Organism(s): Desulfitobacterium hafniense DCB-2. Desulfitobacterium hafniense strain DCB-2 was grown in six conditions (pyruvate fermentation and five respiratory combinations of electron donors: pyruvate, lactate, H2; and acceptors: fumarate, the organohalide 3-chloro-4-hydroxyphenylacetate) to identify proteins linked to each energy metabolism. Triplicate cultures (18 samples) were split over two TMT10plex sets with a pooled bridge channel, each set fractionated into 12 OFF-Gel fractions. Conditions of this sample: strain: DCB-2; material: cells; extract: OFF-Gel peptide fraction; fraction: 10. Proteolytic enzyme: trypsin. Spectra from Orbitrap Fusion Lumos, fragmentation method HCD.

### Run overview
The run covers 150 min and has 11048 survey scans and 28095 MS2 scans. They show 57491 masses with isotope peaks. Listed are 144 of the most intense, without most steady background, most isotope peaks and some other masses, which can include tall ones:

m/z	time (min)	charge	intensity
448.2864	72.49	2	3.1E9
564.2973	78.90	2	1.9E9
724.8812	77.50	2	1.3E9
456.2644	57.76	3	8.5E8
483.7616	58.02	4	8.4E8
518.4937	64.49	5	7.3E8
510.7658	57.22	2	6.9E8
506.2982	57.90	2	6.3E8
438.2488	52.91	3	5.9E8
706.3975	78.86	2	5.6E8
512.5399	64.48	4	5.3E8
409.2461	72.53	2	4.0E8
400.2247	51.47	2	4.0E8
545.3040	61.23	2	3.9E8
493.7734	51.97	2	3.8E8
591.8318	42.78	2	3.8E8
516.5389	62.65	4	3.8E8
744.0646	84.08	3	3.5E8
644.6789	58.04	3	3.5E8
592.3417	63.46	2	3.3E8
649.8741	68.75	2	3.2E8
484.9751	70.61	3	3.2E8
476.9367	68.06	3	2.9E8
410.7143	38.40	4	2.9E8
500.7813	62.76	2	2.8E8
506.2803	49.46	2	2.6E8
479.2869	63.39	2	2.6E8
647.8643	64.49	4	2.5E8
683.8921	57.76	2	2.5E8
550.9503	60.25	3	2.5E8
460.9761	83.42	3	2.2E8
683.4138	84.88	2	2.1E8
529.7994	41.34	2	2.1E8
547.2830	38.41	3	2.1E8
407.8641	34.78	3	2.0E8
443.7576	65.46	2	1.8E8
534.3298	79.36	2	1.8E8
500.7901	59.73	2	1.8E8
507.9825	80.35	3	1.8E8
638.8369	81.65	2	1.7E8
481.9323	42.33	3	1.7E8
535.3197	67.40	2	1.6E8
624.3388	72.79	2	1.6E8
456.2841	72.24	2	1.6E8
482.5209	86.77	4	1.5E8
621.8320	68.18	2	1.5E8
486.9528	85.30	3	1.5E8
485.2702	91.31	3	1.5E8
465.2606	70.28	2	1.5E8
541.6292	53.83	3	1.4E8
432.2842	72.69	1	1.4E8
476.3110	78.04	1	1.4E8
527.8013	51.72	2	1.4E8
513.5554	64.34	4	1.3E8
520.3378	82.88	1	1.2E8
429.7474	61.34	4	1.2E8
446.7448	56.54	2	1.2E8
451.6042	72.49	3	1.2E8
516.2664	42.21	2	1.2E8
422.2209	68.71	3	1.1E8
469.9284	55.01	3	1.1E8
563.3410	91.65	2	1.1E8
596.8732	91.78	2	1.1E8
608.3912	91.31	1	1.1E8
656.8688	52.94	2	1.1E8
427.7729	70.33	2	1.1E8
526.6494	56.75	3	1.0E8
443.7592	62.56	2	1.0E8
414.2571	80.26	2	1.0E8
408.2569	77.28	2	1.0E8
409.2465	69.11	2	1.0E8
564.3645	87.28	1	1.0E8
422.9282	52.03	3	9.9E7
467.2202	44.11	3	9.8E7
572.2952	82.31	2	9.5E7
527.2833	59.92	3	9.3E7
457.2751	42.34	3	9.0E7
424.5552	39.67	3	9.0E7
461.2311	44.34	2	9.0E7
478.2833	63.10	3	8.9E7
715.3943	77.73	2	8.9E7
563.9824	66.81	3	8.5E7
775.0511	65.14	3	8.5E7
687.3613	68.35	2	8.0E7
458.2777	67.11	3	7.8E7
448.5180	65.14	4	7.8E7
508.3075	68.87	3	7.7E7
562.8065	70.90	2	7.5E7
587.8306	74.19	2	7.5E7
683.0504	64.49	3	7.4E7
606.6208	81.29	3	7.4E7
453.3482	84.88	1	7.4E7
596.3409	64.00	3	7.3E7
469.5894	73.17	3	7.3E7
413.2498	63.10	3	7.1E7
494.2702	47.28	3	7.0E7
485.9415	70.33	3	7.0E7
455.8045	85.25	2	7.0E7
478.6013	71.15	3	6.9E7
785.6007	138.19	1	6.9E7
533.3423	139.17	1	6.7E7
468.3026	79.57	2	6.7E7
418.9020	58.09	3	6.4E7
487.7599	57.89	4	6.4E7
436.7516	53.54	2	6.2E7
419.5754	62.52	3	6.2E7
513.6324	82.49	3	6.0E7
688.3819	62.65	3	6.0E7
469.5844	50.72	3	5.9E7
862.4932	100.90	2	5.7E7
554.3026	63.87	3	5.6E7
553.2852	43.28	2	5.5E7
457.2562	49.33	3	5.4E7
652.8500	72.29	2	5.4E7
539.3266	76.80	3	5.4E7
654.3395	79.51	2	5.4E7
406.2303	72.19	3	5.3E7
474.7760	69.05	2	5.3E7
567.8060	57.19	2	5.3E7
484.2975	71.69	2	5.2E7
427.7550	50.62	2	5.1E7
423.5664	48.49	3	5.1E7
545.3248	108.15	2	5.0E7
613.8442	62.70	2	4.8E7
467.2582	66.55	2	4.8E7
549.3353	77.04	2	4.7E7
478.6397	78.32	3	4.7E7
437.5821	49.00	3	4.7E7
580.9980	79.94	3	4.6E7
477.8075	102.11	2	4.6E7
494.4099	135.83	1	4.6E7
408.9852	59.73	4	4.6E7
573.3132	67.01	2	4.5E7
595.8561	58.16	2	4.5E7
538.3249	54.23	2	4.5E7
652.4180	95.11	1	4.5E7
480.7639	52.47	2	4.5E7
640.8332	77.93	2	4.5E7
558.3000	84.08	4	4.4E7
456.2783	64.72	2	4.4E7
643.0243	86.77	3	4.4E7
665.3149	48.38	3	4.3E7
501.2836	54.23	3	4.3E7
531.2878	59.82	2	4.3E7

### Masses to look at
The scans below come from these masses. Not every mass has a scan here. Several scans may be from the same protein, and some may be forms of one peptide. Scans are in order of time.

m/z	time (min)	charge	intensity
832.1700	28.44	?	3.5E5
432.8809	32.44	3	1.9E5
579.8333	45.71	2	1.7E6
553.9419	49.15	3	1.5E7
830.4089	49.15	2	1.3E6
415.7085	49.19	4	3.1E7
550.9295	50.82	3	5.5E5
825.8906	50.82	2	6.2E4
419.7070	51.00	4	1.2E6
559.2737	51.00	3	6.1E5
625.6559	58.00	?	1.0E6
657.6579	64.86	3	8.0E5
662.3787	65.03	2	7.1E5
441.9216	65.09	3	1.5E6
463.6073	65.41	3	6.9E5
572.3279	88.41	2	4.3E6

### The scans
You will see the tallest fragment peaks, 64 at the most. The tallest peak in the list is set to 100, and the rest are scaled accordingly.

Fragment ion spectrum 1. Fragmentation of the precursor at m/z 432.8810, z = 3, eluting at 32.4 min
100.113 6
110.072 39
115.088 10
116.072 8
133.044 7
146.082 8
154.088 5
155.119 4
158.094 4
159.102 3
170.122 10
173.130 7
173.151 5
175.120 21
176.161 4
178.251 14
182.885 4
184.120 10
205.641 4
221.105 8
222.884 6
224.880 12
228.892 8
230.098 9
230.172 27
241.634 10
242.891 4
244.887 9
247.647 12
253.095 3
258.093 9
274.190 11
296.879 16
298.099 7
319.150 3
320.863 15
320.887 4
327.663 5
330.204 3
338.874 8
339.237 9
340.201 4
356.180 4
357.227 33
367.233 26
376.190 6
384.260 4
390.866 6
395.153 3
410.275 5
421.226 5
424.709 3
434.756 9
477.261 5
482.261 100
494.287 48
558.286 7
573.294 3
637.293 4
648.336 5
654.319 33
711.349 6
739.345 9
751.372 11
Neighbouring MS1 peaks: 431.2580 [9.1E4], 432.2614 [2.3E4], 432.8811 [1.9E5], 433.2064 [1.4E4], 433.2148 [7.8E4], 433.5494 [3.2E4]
Hits:
1. [+229.1629]-HDPC[+57.0215]HM[+15.9949]VR (prob. 98%)
Interpreted peaks:
ion	m/z
immonium H	110.072
immonium C(cam)	133.044
y1-NH3	158.094
y1	175.120
b1 2+	184.120
whole tag	230.172
b2 2+	241.634
y2	274.190
a1	339.237
y3-CH4SO	357.227
b1	367.233
internal PC[+57.0215]H	395.153
y3	421.226
b2	482.261
y4-CH4SO	494.287
y4	558.286
y5-CH4SO	654.319
a4	711.349
b4	739.345
y6-CH4SO	751.372

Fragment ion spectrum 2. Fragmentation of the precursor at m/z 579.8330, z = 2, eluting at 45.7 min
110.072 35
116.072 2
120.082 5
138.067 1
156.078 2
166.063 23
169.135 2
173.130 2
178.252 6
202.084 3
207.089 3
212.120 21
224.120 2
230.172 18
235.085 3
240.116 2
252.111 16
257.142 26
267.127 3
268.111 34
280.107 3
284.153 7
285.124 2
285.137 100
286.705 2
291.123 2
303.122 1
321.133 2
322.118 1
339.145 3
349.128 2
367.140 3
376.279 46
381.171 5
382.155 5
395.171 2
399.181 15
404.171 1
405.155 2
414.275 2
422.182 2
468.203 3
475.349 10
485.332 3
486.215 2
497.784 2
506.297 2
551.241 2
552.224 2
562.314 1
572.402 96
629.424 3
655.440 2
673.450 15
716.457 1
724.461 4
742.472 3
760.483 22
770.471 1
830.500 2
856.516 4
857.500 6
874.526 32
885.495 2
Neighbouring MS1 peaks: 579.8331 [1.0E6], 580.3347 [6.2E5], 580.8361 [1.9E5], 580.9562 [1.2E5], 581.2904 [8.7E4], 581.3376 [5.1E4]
Hits:
1. FHNSTPVK[+229.1629] (prob. 99%)
Interpreted peaks:
ion	m/z
immonium H	110.072
immonium F	120.082
internal NS	202.084
whole tag	230.172
internal HN	252.111
a2	257.142
b2-H2O	267.127
b2	285.137
internal HNS-H2O	321.133
internal HNS	339.145
y1	376.279
b3-H2O	381.171
b3-NH3	382.155
b3	399.181
b4-H2O	468.203
y2	475.349
b4	486.215
y7-NH3 2+	497.784
y7 2+	506.297
y3	572.402
y4-H2O	655.440
y4	673.450
y5-H2O	742.472
y5	760.483
y6-H2O	856.516
y6-NH3	857.500
y6	874.526

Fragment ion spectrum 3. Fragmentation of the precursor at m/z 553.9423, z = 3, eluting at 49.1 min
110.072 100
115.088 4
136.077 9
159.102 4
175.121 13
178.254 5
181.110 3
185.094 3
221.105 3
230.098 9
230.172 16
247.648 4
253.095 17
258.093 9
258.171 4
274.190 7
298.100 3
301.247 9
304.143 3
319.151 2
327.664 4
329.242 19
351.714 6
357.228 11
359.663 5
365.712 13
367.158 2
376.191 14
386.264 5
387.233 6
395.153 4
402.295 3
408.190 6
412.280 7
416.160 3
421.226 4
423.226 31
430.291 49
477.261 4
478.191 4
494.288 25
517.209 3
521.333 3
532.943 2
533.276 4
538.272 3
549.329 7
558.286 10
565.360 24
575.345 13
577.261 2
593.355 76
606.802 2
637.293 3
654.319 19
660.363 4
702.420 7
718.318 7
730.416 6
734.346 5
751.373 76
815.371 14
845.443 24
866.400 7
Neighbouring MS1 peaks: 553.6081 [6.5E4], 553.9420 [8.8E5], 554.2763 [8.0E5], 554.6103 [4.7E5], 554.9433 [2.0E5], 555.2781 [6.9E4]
Relative to scan 1, the neutral mass is about 363.18 Da heavier. Recurring here: that scan's y1, y2, y3 and y4. Shifted by that mass, divided by the ion's charge: that scan's b1 to 730.416 (b4 here), b1 2+ to 365.712 (b4 2+ here), b2 to 845.443 (b5 here), b2 2+ to 423.226 (b5 2+ here).
Hits:
1. [+229.1629]-VTYHDPC[+57.0215]HM[+15.9949]VR (prob. 99%)
Interpreted peaks:
ion	m/z
immonium H	110.072
immonium Y	136.077
y1	175.121
internal PC[+57.0215]-CO	230.098
whole tag	230.172
internal HD	253.095
internal PC[+57.0215]	258.093
y2	274.190
internal C[+57.0215]H	298.100
a1	301.247
y5-CH4SO 2+	327.664
b1	329.242
y3-CH4SO	357.228
y5 2+	359.663
b4 2+	365.712
y6-CH4SO 2+	376.191
internal PC[+57.0215]H	395.153
a2	402.295
y6 2+	408.190
b2-H2O	412.280
internal YHD	416.160
y3	421.226
b5 2+	423.226
b2	430.291
y4-CH4SO	494.288
internal TYHD	517.209
y4	558.286
a3	565.360
b3-H2O	575.345
b3	593.355
y5-CH4SO	654.319
a4	702.420
y5	718.318
b4	730.416
b10-H2O 2+	734.346
y6-CH4SO	751.373
y6	815.371
b5	845.443
y7-CH4SO	866.400

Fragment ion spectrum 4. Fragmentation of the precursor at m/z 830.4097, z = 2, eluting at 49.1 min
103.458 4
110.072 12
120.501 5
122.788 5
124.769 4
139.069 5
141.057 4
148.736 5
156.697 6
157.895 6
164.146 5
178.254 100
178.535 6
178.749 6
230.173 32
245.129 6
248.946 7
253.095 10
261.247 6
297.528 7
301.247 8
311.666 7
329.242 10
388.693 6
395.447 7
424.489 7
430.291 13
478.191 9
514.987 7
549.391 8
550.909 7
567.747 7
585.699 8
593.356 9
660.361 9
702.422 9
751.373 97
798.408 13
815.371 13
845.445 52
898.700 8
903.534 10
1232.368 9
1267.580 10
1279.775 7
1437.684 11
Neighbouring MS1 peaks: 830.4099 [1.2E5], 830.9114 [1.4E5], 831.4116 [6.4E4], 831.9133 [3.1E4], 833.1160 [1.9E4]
The same neutral mass as scan 3, at another charge and at about the same time. The peaks in common include scan 3's b1, b2, b3, b5 and y6.
Hits:
1. [+229.1629]-VTYHDPC[+57.0215]HM[+15.9949]VR (prob. 90%)
Interpreted peaks:
ion	m/z
immonium H	110.072
whole tag	230.173
a1	301.247
b1	329.242
b2	430.291
b3	593.356
y6-CH4SO	751.373
precursor-CH4SO 2+	798.408
y6	815.371
b5	845.445
y10-CH4SO	1267.580

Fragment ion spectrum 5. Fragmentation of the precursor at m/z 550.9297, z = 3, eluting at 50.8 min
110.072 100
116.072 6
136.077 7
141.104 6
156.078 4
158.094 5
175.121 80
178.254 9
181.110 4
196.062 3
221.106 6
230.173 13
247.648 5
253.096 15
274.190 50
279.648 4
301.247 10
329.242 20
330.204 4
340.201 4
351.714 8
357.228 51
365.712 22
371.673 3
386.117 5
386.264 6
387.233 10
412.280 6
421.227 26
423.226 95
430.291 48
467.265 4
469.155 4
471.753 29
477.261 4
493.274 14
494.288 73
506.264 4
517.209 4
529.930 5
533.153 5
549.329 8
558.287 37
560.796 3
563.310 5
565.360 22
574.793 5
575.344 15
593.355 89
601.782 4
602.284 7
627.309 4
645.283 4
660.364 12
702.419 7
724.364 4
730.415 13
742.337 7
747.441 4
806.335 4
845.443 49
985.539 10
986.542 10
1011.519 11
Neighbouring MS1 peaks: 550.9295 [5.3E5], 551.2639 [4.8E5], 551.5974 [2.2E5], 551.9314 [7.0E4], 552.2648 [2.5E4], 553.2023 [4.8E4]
Against scan 4, the neutral mass is about 9.04 Da lighter. The peaks in common include scan 4's b1, b2, b3 and b5. Moved by the same mass: that scan's y6 to 806.335.
Hits:
1. [+229.1629]-VTYHDPC[+47.9847]HM[+15.9949]VR (prob. 90%)
Interpreted peaks:
ion	m/z
immonium H	110.072
immonium Y	136.077
y1-NH3	158.094
y1	175.121
whole tag	230.173
y4-CH4SO 2+	247.648
internal HD	253.096
y2	274.190
y4 2+	279.648
a1	301.247
b1	329.242
y3-CH4SO	357.228
b4 2+	365.712
internal PC[+47.9847]H	386.117
b2-H2O	412.280
y3	421.227
b5 2+	423.226
b2	430.291
b6 2+	471.753
y4-CH4SO	494.288
internal TYHD	517.209
internal PC[+47.9847]HM[+15.9949]	533.153
y4	558.287
a3	565.360
b3-H2O	575.344
b3	593.355
y5-CH4SO	645.283
a4	702.419
b4	730.415
y6-CH4SO	742.337
y6	806.335
b5	845.443

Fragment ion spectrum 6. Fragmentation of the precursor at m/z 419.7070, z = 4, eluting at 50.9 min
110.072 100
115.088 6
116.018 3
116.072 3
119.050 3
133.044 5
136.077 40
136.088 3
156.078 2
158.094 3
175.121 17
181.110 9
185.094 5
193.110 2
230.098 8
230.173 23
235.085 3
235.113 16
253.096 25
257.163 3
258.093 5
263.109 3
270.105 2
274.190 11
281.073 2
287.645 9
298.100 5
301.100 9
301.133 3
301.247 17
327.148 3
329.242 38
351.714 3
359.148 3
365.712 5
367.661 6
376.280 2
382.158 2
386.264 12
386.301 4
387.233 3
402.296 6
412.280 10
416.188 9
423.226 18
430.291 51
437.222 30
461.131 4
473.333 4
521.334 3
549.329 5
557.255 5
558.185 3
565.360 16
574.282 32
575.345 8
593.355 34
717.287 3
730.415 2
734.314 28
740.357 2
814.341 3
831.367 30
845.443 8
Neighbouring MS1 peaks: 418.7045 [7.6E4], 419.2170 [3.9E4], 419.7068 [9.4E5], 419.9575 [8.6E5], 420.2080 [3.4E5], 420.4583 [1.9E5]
Compared with scan 3, the neutral mass is about 15.99 Da heavier. Shared peaks include scan 3's b2, b3, b4, b4 2+, b5, b5 2+, y1 and y2. Moved by the same mass, divided by the ion's charge: that scan's y3 to 437.222, y4 to 574.282, y5 to 734.314, y5 2+ to 367.661, y6 to 831.367.
Hits:
1. [+229.1629]-VTYHDPC[+57.0215]HM[+31.9898]VR (prob. 90%)
Interpreted peaks:
ion	m/z
immonium H	110.072
immonium C(cam)	133.044
immonium Y	136.077
y1-NH3	158.094
y1	175.121
internal PC[+57.0215]-CO	230.098
whole tag	230.173
internal M[+31.9898]V-CO	235.113
internal HD	253.096
y2-NH3	257.163
internal PC[+57.0215]	258.093
internal M[+31.9898]V	263.109
internal C[+57.0215]H-CO	270.105
y2	274.190
y4 2+	287.645
internal C[+57.0215]H	298.100
internal HM[+31.9898]	301.100
internal YH	301.133
a1	301.247
b1	329.242
y5-NH3 2+	359.148
b4 2+	365.712
y5 2+	367.661
a2	402.296
b2-H2O	412.280
y6 2+	416.188
b5 2+	423.226
b2	430.291
y3	437.222
internal C[+57.0215]HM[+31.9898]	461.131
y4-NH3	557.255
internal PC[+57.0215]HM[+31.9898]	558.185
a3	565.360
y4	574.282
b3-H2O	575.345
b3	593.355
y5-NH3	717.287
b4	730.415
y5	734.314
y6-NH3	814.341
y6	831.367
b5	845.443

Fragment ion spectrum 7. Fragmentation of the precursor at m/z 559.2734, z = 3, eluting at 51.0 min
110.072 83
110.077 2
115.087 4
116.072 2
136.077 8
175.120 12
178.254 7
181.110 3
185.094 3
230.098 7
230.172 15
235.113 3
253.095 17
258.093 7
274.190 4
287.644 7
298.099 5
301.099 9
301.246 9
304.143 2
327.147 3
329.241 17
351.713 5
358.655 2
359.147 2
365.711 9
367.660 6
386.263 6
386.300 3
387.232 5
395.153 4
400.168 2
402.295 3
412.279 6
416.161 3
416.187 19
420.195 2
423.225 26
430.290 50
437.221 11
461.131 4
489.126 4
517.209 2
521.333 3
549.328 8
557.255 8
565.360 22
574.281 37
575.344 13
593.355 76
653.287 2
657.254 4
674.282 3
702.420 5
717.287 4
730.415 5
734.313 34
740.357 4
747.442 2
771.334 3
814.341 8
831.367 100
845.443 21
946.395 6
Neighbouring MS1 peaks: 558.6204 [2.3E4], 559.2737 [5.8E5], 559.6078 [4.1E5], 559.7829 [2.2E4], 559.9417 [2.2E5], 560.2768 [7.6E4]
The same neutral mass as scan 6, in a different charge state and at about the same time. Shared peaks include that scan's y2, y3, y4, y4 2+, y5, y5 2+, y6 and y6 2+.
Hits:
1. [+229.1629]-VTYHDPC[+57.0215]HM[+31.9898]VR (prob. 90%)
Interpreted peaks:
ion	m/z
immonium H	110.072
immonium Y	136.077
y1	175.120
internal PC[+57.0215]-CO	230.098
whole tag	230.172
internal HD	253.095
internal PC[+57.0215]	258.093
y2	274.190
y4 2+	287.644
internal C[+57.0215]H	298.099
internal HM[+31.9898]	301.099
a1	301.246
b1	329.241
y5-NH3 2+	359.147
b4 2+	365.711
y5 2+	367.660
internal PC[+57.0215]H	395.153
internal HM[+31.9898]V	400.168
a2	402.295
b2-H2O	412.279
internal YHD	416.161
y6 2+	416.187
y3-NH3	420.195
b5 2+	423.225
b2	430.290
y3	437.221
internal C[+57.0215]HM[+31.9898]	461.131
internal TYHD	517.209
y4-NH3	557.255
a3	565.360
y4	574.281
b3-H2O	575.344
b3	593.355
internal PC[+57.0215]HM[+31.9898]V	657.254
y10 2+	674.282
a4	702.420
y5-NH3	717.287
b4	730.415
y5	734.313
y6-NH3	814.341
y6	831.367
b5	845.443
y7	946.395

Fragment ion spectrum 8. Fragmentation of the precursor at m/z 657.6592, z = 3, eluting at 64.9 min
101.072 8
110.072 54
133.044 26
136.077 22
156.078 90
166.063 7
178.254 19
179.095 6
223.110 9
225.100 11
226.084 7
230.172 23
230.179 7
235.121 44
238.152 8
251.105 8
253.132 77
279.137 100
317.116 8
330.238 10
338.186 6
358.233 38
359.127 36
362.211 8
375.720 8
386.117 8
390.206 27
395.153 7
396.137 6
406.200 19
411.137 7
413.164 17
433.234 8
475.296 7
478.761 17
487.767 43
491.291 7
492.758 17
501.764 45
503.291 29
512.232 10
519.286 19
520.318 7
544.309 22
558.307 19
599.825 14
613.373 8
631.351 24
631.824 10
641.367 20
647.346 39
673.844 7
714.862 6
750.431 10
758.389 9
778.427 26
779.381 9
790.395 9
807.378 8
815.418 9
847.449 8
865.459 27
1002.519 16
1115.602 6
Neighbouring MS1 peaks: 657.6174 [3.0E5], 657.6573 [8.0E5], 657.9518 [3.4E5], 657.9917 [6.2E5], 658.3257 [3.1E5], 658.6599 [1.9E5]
Hits:
1. [+229.1629]-QPWHSHIM[+15.9949]TTNNPY (prob. 99%)
Interpreted peaks:
ion	m/z
immonium Q	101.072
immonium H	110.072
immonium Y	136.077
whole tag	230.172
y2	279.137
a1	330.238
internal SHI	338.186
b1	358.233
b5 2+	433.234
b6-H2O 2+	492.758
b6 2+	501.764
b7 2+	558.307
a3	613.373
b8 2+	631.824
b3	641.367
a4	750.431
b4	778.427
b5-H2O	847.449
b5	865.459
b6	1002.519
b7	1115.602

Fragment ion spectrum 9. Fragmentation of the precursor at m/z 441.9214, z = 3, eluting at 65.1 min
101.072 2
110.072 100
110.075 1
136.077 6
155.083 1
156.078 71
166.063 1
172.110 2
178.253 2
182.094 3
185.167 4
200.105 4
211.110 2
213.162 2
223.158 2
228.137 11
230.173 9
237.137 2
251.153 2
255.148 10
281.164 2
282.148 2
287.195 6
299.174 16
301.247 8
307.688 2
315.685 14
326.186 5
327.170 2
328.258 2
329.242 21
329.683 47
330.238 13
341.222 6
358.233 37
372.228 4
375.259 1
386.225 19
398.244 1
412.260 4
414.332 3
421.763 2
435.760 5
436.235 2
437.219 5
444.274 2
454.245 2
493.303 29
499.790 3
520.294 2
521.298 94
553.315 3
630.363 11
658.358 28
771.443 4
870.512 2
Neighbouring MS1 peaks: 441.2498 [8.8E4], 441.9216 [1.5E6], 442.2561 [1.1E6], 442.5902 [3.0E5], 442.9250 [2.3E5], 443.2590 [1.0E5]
Hits:
1. [+229.1629]-GAYHLVQAVH (prob. 99%)
Interpreted peaks:
ion	m/z
immonium Q	101.072
immonium H	110.072
immonium Y	136.077
y1	156.078
internal QA-CO	172.110
internal LV-CO	185.167
internal QA	200.105
internal LV	213.162
internal HL-CO	223.158
internal VQ	228.137
whole tag	230.173
y2-H2O	237.137
internal HL	251.153
y2	255.148
b1	287.195
internal VQA	299.174
y3	326.186
b4 2+	329.683
a2	330.238
internal LVQ	341.222
b2	358.233
b5 2+	386.225
internal VQAV	398.244
internal LVQA	412.260
b6 2+	435.760
y4-H2O	436.235
y4-NH3	437.219
y4	454.245
a3	493.303
b7 2+	499.790
b3	521.298
y5	553.315
a4	630.363
b4	658.358
b5	771.443
b6	870.512

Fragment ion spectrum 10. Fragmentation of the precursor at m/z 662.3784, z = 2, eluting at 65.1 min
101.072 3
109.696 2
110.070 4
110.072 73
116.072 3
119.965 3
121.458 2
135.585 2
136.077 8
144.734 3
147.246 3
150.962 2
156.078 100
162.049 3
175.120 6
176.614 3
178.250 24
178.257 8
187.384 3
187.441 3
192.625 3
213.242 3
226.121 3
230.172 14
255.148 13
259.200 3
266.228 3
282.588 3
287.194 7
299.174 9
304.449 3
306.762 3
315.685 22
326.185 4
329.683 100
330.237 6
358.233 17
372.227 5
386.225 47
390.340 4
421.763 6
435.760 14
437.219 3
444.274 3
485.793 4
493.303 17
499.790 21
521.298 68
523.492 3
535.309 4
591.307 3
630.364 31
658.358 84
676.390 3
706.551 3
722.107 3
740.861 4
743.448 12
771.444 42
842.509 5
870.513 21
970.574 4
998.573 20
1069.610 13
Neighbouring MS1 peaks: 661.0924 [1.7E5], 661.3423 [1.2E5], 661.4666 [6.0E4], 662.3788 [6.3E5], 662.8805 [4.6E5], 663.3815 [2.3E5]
Same neutral mass as scan 9, in a different charge state and at about the same time. The peaks in common include that scan's b5, b5 2+, b6, b6 2+, b7 2+, y1, y2 and y3.
Hits:
1. [+229.1629]-GAYHLVQAVH (prob. 99%)
Interpreted peaks:
ion	m/z
immonium Q	101.072
immonium H	110.072
immonium Y	136.077
y1	156.078
whole tag	230.172
y2	255.148
a1	259.200
b1	287.194
internal VQA	299.174
y3	326.185
a2	330.237
b2	358.233
b5 2+	386.225
b6 2+	435.760
y4-NH3	437.219
a3	493.303
b7 2+	499.790
b3	521.298
b8 2+	535.309
a4	630.364
b4	658.358
a5	743.448
b5	771.444
b6	870.513
a7	970.574
b7	998.573
b8	1069.610

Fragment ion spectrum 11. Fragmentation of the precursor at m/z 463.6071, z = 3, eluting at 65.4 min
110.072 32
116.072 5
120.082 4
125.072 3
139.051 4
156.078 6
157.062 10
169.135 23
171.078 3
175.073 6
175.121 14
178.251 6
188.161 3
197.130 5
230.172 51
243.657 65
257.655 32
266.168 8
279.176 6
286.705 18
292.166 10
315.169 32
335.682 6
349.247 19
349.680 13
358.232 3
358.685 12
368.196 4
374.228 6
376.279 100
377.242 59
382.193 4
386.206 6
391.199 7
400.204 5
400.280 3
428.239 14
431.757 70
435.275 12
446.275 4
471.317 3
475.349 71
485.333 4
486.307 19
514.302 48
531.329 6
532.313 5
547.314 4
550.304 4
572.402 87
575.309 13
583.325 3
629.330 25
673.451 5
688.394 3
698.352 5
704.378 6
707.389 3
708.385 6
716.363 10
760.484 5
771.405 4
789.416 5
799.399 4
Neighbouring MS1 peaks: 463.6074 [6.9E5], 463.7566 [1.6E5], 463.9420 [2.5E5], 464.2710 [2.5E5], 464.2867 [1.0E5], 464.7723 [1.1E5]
Compared with scan 2, the neutral mass is about 230.15 Da heavier. Shared peaks include that scan's y1, y2, y3, y4 and y5. Moved by the same mass: that scan's b3 to 629.330, b4 to 716.363.
Hits:
1. [+229.1629]-FHN[+0.9840]STPVK[+229.1629] (prob. 99%)
Interpreted peaks:
ion	m/z
immonium H	110.072
immonium F	120.082
internal PV-CO	169.135
internal PV	197.130
whole tag	230.172
b2 2+	257.655
y3 2+	286.705
b3 2+	315.169
a1	349.247
b4-H2O 2+	349.680
b4 2+	358.685
y1	376.279
b1	377.242
b5-H2O 2+	400.204
y2	475.349
a2	486.307
b2	514.302
y3	572.402
b3	629.330
y4	673.451
b4-H2O	698.352
b4	716.363
y5	760.484
b5-H2O	799.399

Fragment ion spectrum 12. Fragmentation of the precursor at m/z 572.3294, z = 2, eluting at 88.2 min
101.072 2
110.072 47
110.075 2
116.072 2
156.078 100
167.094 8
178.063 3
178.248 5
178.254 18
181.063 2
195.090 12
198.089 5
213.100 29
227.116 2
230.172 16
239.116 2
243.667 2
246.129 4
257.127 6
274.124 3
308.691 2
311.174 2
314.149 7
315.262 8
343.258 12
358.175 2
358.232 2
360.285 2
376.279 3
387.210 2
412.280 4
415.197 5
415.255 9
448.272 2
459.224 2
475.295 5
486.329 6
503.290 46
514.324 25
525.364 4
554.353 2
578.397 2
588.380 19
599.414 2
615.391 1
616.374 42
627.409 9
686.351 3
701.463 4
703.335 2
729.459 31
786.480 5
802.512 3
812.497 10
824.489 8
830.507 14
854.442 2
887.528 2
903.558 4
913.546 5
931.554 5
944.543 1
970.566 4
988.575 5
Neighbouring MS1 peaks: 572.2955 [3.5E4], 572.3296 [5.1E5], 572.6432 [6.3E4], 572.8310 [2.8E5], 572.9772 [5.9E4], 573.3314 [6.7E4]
Hits:
1. [+229.1629]-LC[+57.0215]ILTTGH (prob. 99%)
Interpreted peaks:
ion	m/z
immonium H	110.072
y1	156.078
y2-H2O	195.090
y2	213.100
whole tag	230.172
internal C[+57.0215]I-CO	246.129
internal C[+57.0215]I	274.124
y3	314.149
a1	315.262
b1	343.258
internal C[+57.0215]IL	387.210
y4	415.197
a2	475.295
b2	503.290
a3	588.380
b3	616.374
a4	701.463
b4	729.459
a5	802.512
b5-H2O	812.497
b5	830.507
a6	903.558
b6-H2O	913.546
b6	931.554
b7-H2O	970.566
b7	988.575

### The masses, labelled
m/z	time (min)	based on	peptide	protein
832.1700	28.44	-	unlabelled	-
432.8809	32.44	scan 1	[+229.1629]-HDPC[+57.0215]HM[+15.9949]VR	Glycolate oxidase iron-sulfur subunit (B8FVI7)
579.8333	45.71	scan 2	FHNSTPVK[+229.1629]	Glycolate oxidase iron-sulfur subunit (B8FVI7)
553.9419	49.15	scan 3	[+229.1629]-VTYHDPC[+57.0215]HM[+15.9949]VR	Glycolate oxidase iron-sulfur subunit (B8FVI7)
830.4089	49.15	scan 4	[+229.1629]-VTYHDPC[+57.0215]HM[+15.9949]VR	Glycolate oxidase iron-sulfur subunit (B8FVI7)
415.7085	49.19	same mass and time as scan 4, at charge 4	[+229.1629]-VTYHDPC[+57.0215]HM[+15.9949]VR	Glycolate oxidase iron-sulfur subunit (B8FVI7)
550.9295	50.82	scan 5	[+229.1629]-VTYHDPC[+47.9847]HM[+15.9949]VR	Glycolate oxidase iron-sulfur subunit (B8FVI7)
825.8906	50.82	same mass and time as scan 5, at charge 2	[+229.1629]-VTYHDPC[+47.9847]HM[+15.9949]VR	Glycolate oxidase iron-sulfur subunit (B8FVI7)
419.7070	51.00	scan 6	[+229.1629]-VTYHDPC[+57.0215]HM[+31.9898]VR	Glycolate oxidase iron-sulfur subunit (B8FVI7)
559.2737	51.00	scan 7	[+229.1629]-VTYHDPC[+57.0215]HM[+31.9898]VR	Glycolate oxidase iron-sulfur subunit (B8FVI7)
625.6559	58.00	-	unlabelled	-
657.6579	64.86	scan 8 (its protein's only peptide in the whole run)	[+229.1629]-QPWHSHIM[+15.9949]TTNNPY	Formate dehydrogenase (B8FP36) (rests on one peptide)
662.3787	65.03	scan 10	[+229.1629]-GAYHLVQAVH	Glycosyl transferase group 1 (B8FWJ9)
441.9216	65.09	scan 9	[+229.1629]-GAYHLVQAVH	Glycosyl transferase group 1 (B8FWJ9)
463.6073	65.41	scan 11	[+229.1629]-FHN[+0.9840]STPVK[+229.1629]	Glycolate oxidase iron-sulfur subunit (B8FVI7)
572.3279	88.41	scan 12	[+229.1629]-LC[+57.0215]ILTTGH	Glycosyl transferase group 1 (B8FWJ9)

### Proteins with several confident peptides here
- Scans 1, 2, 3, 4, 5, 6, 7 and 11: 3 peptides of Glycolate oxidase iron-sulfur subunit (Dhaf_4384, B8FVI7). These scans cover residues 296-314 of its 414 residues.
- Scans 9, 10 and 12: 2 peptides of Glycosyl transferase group 1 (Dhaf_4496, B8FWJ9). These scans cover residues 3-10 and 199-208 of its 374 residues.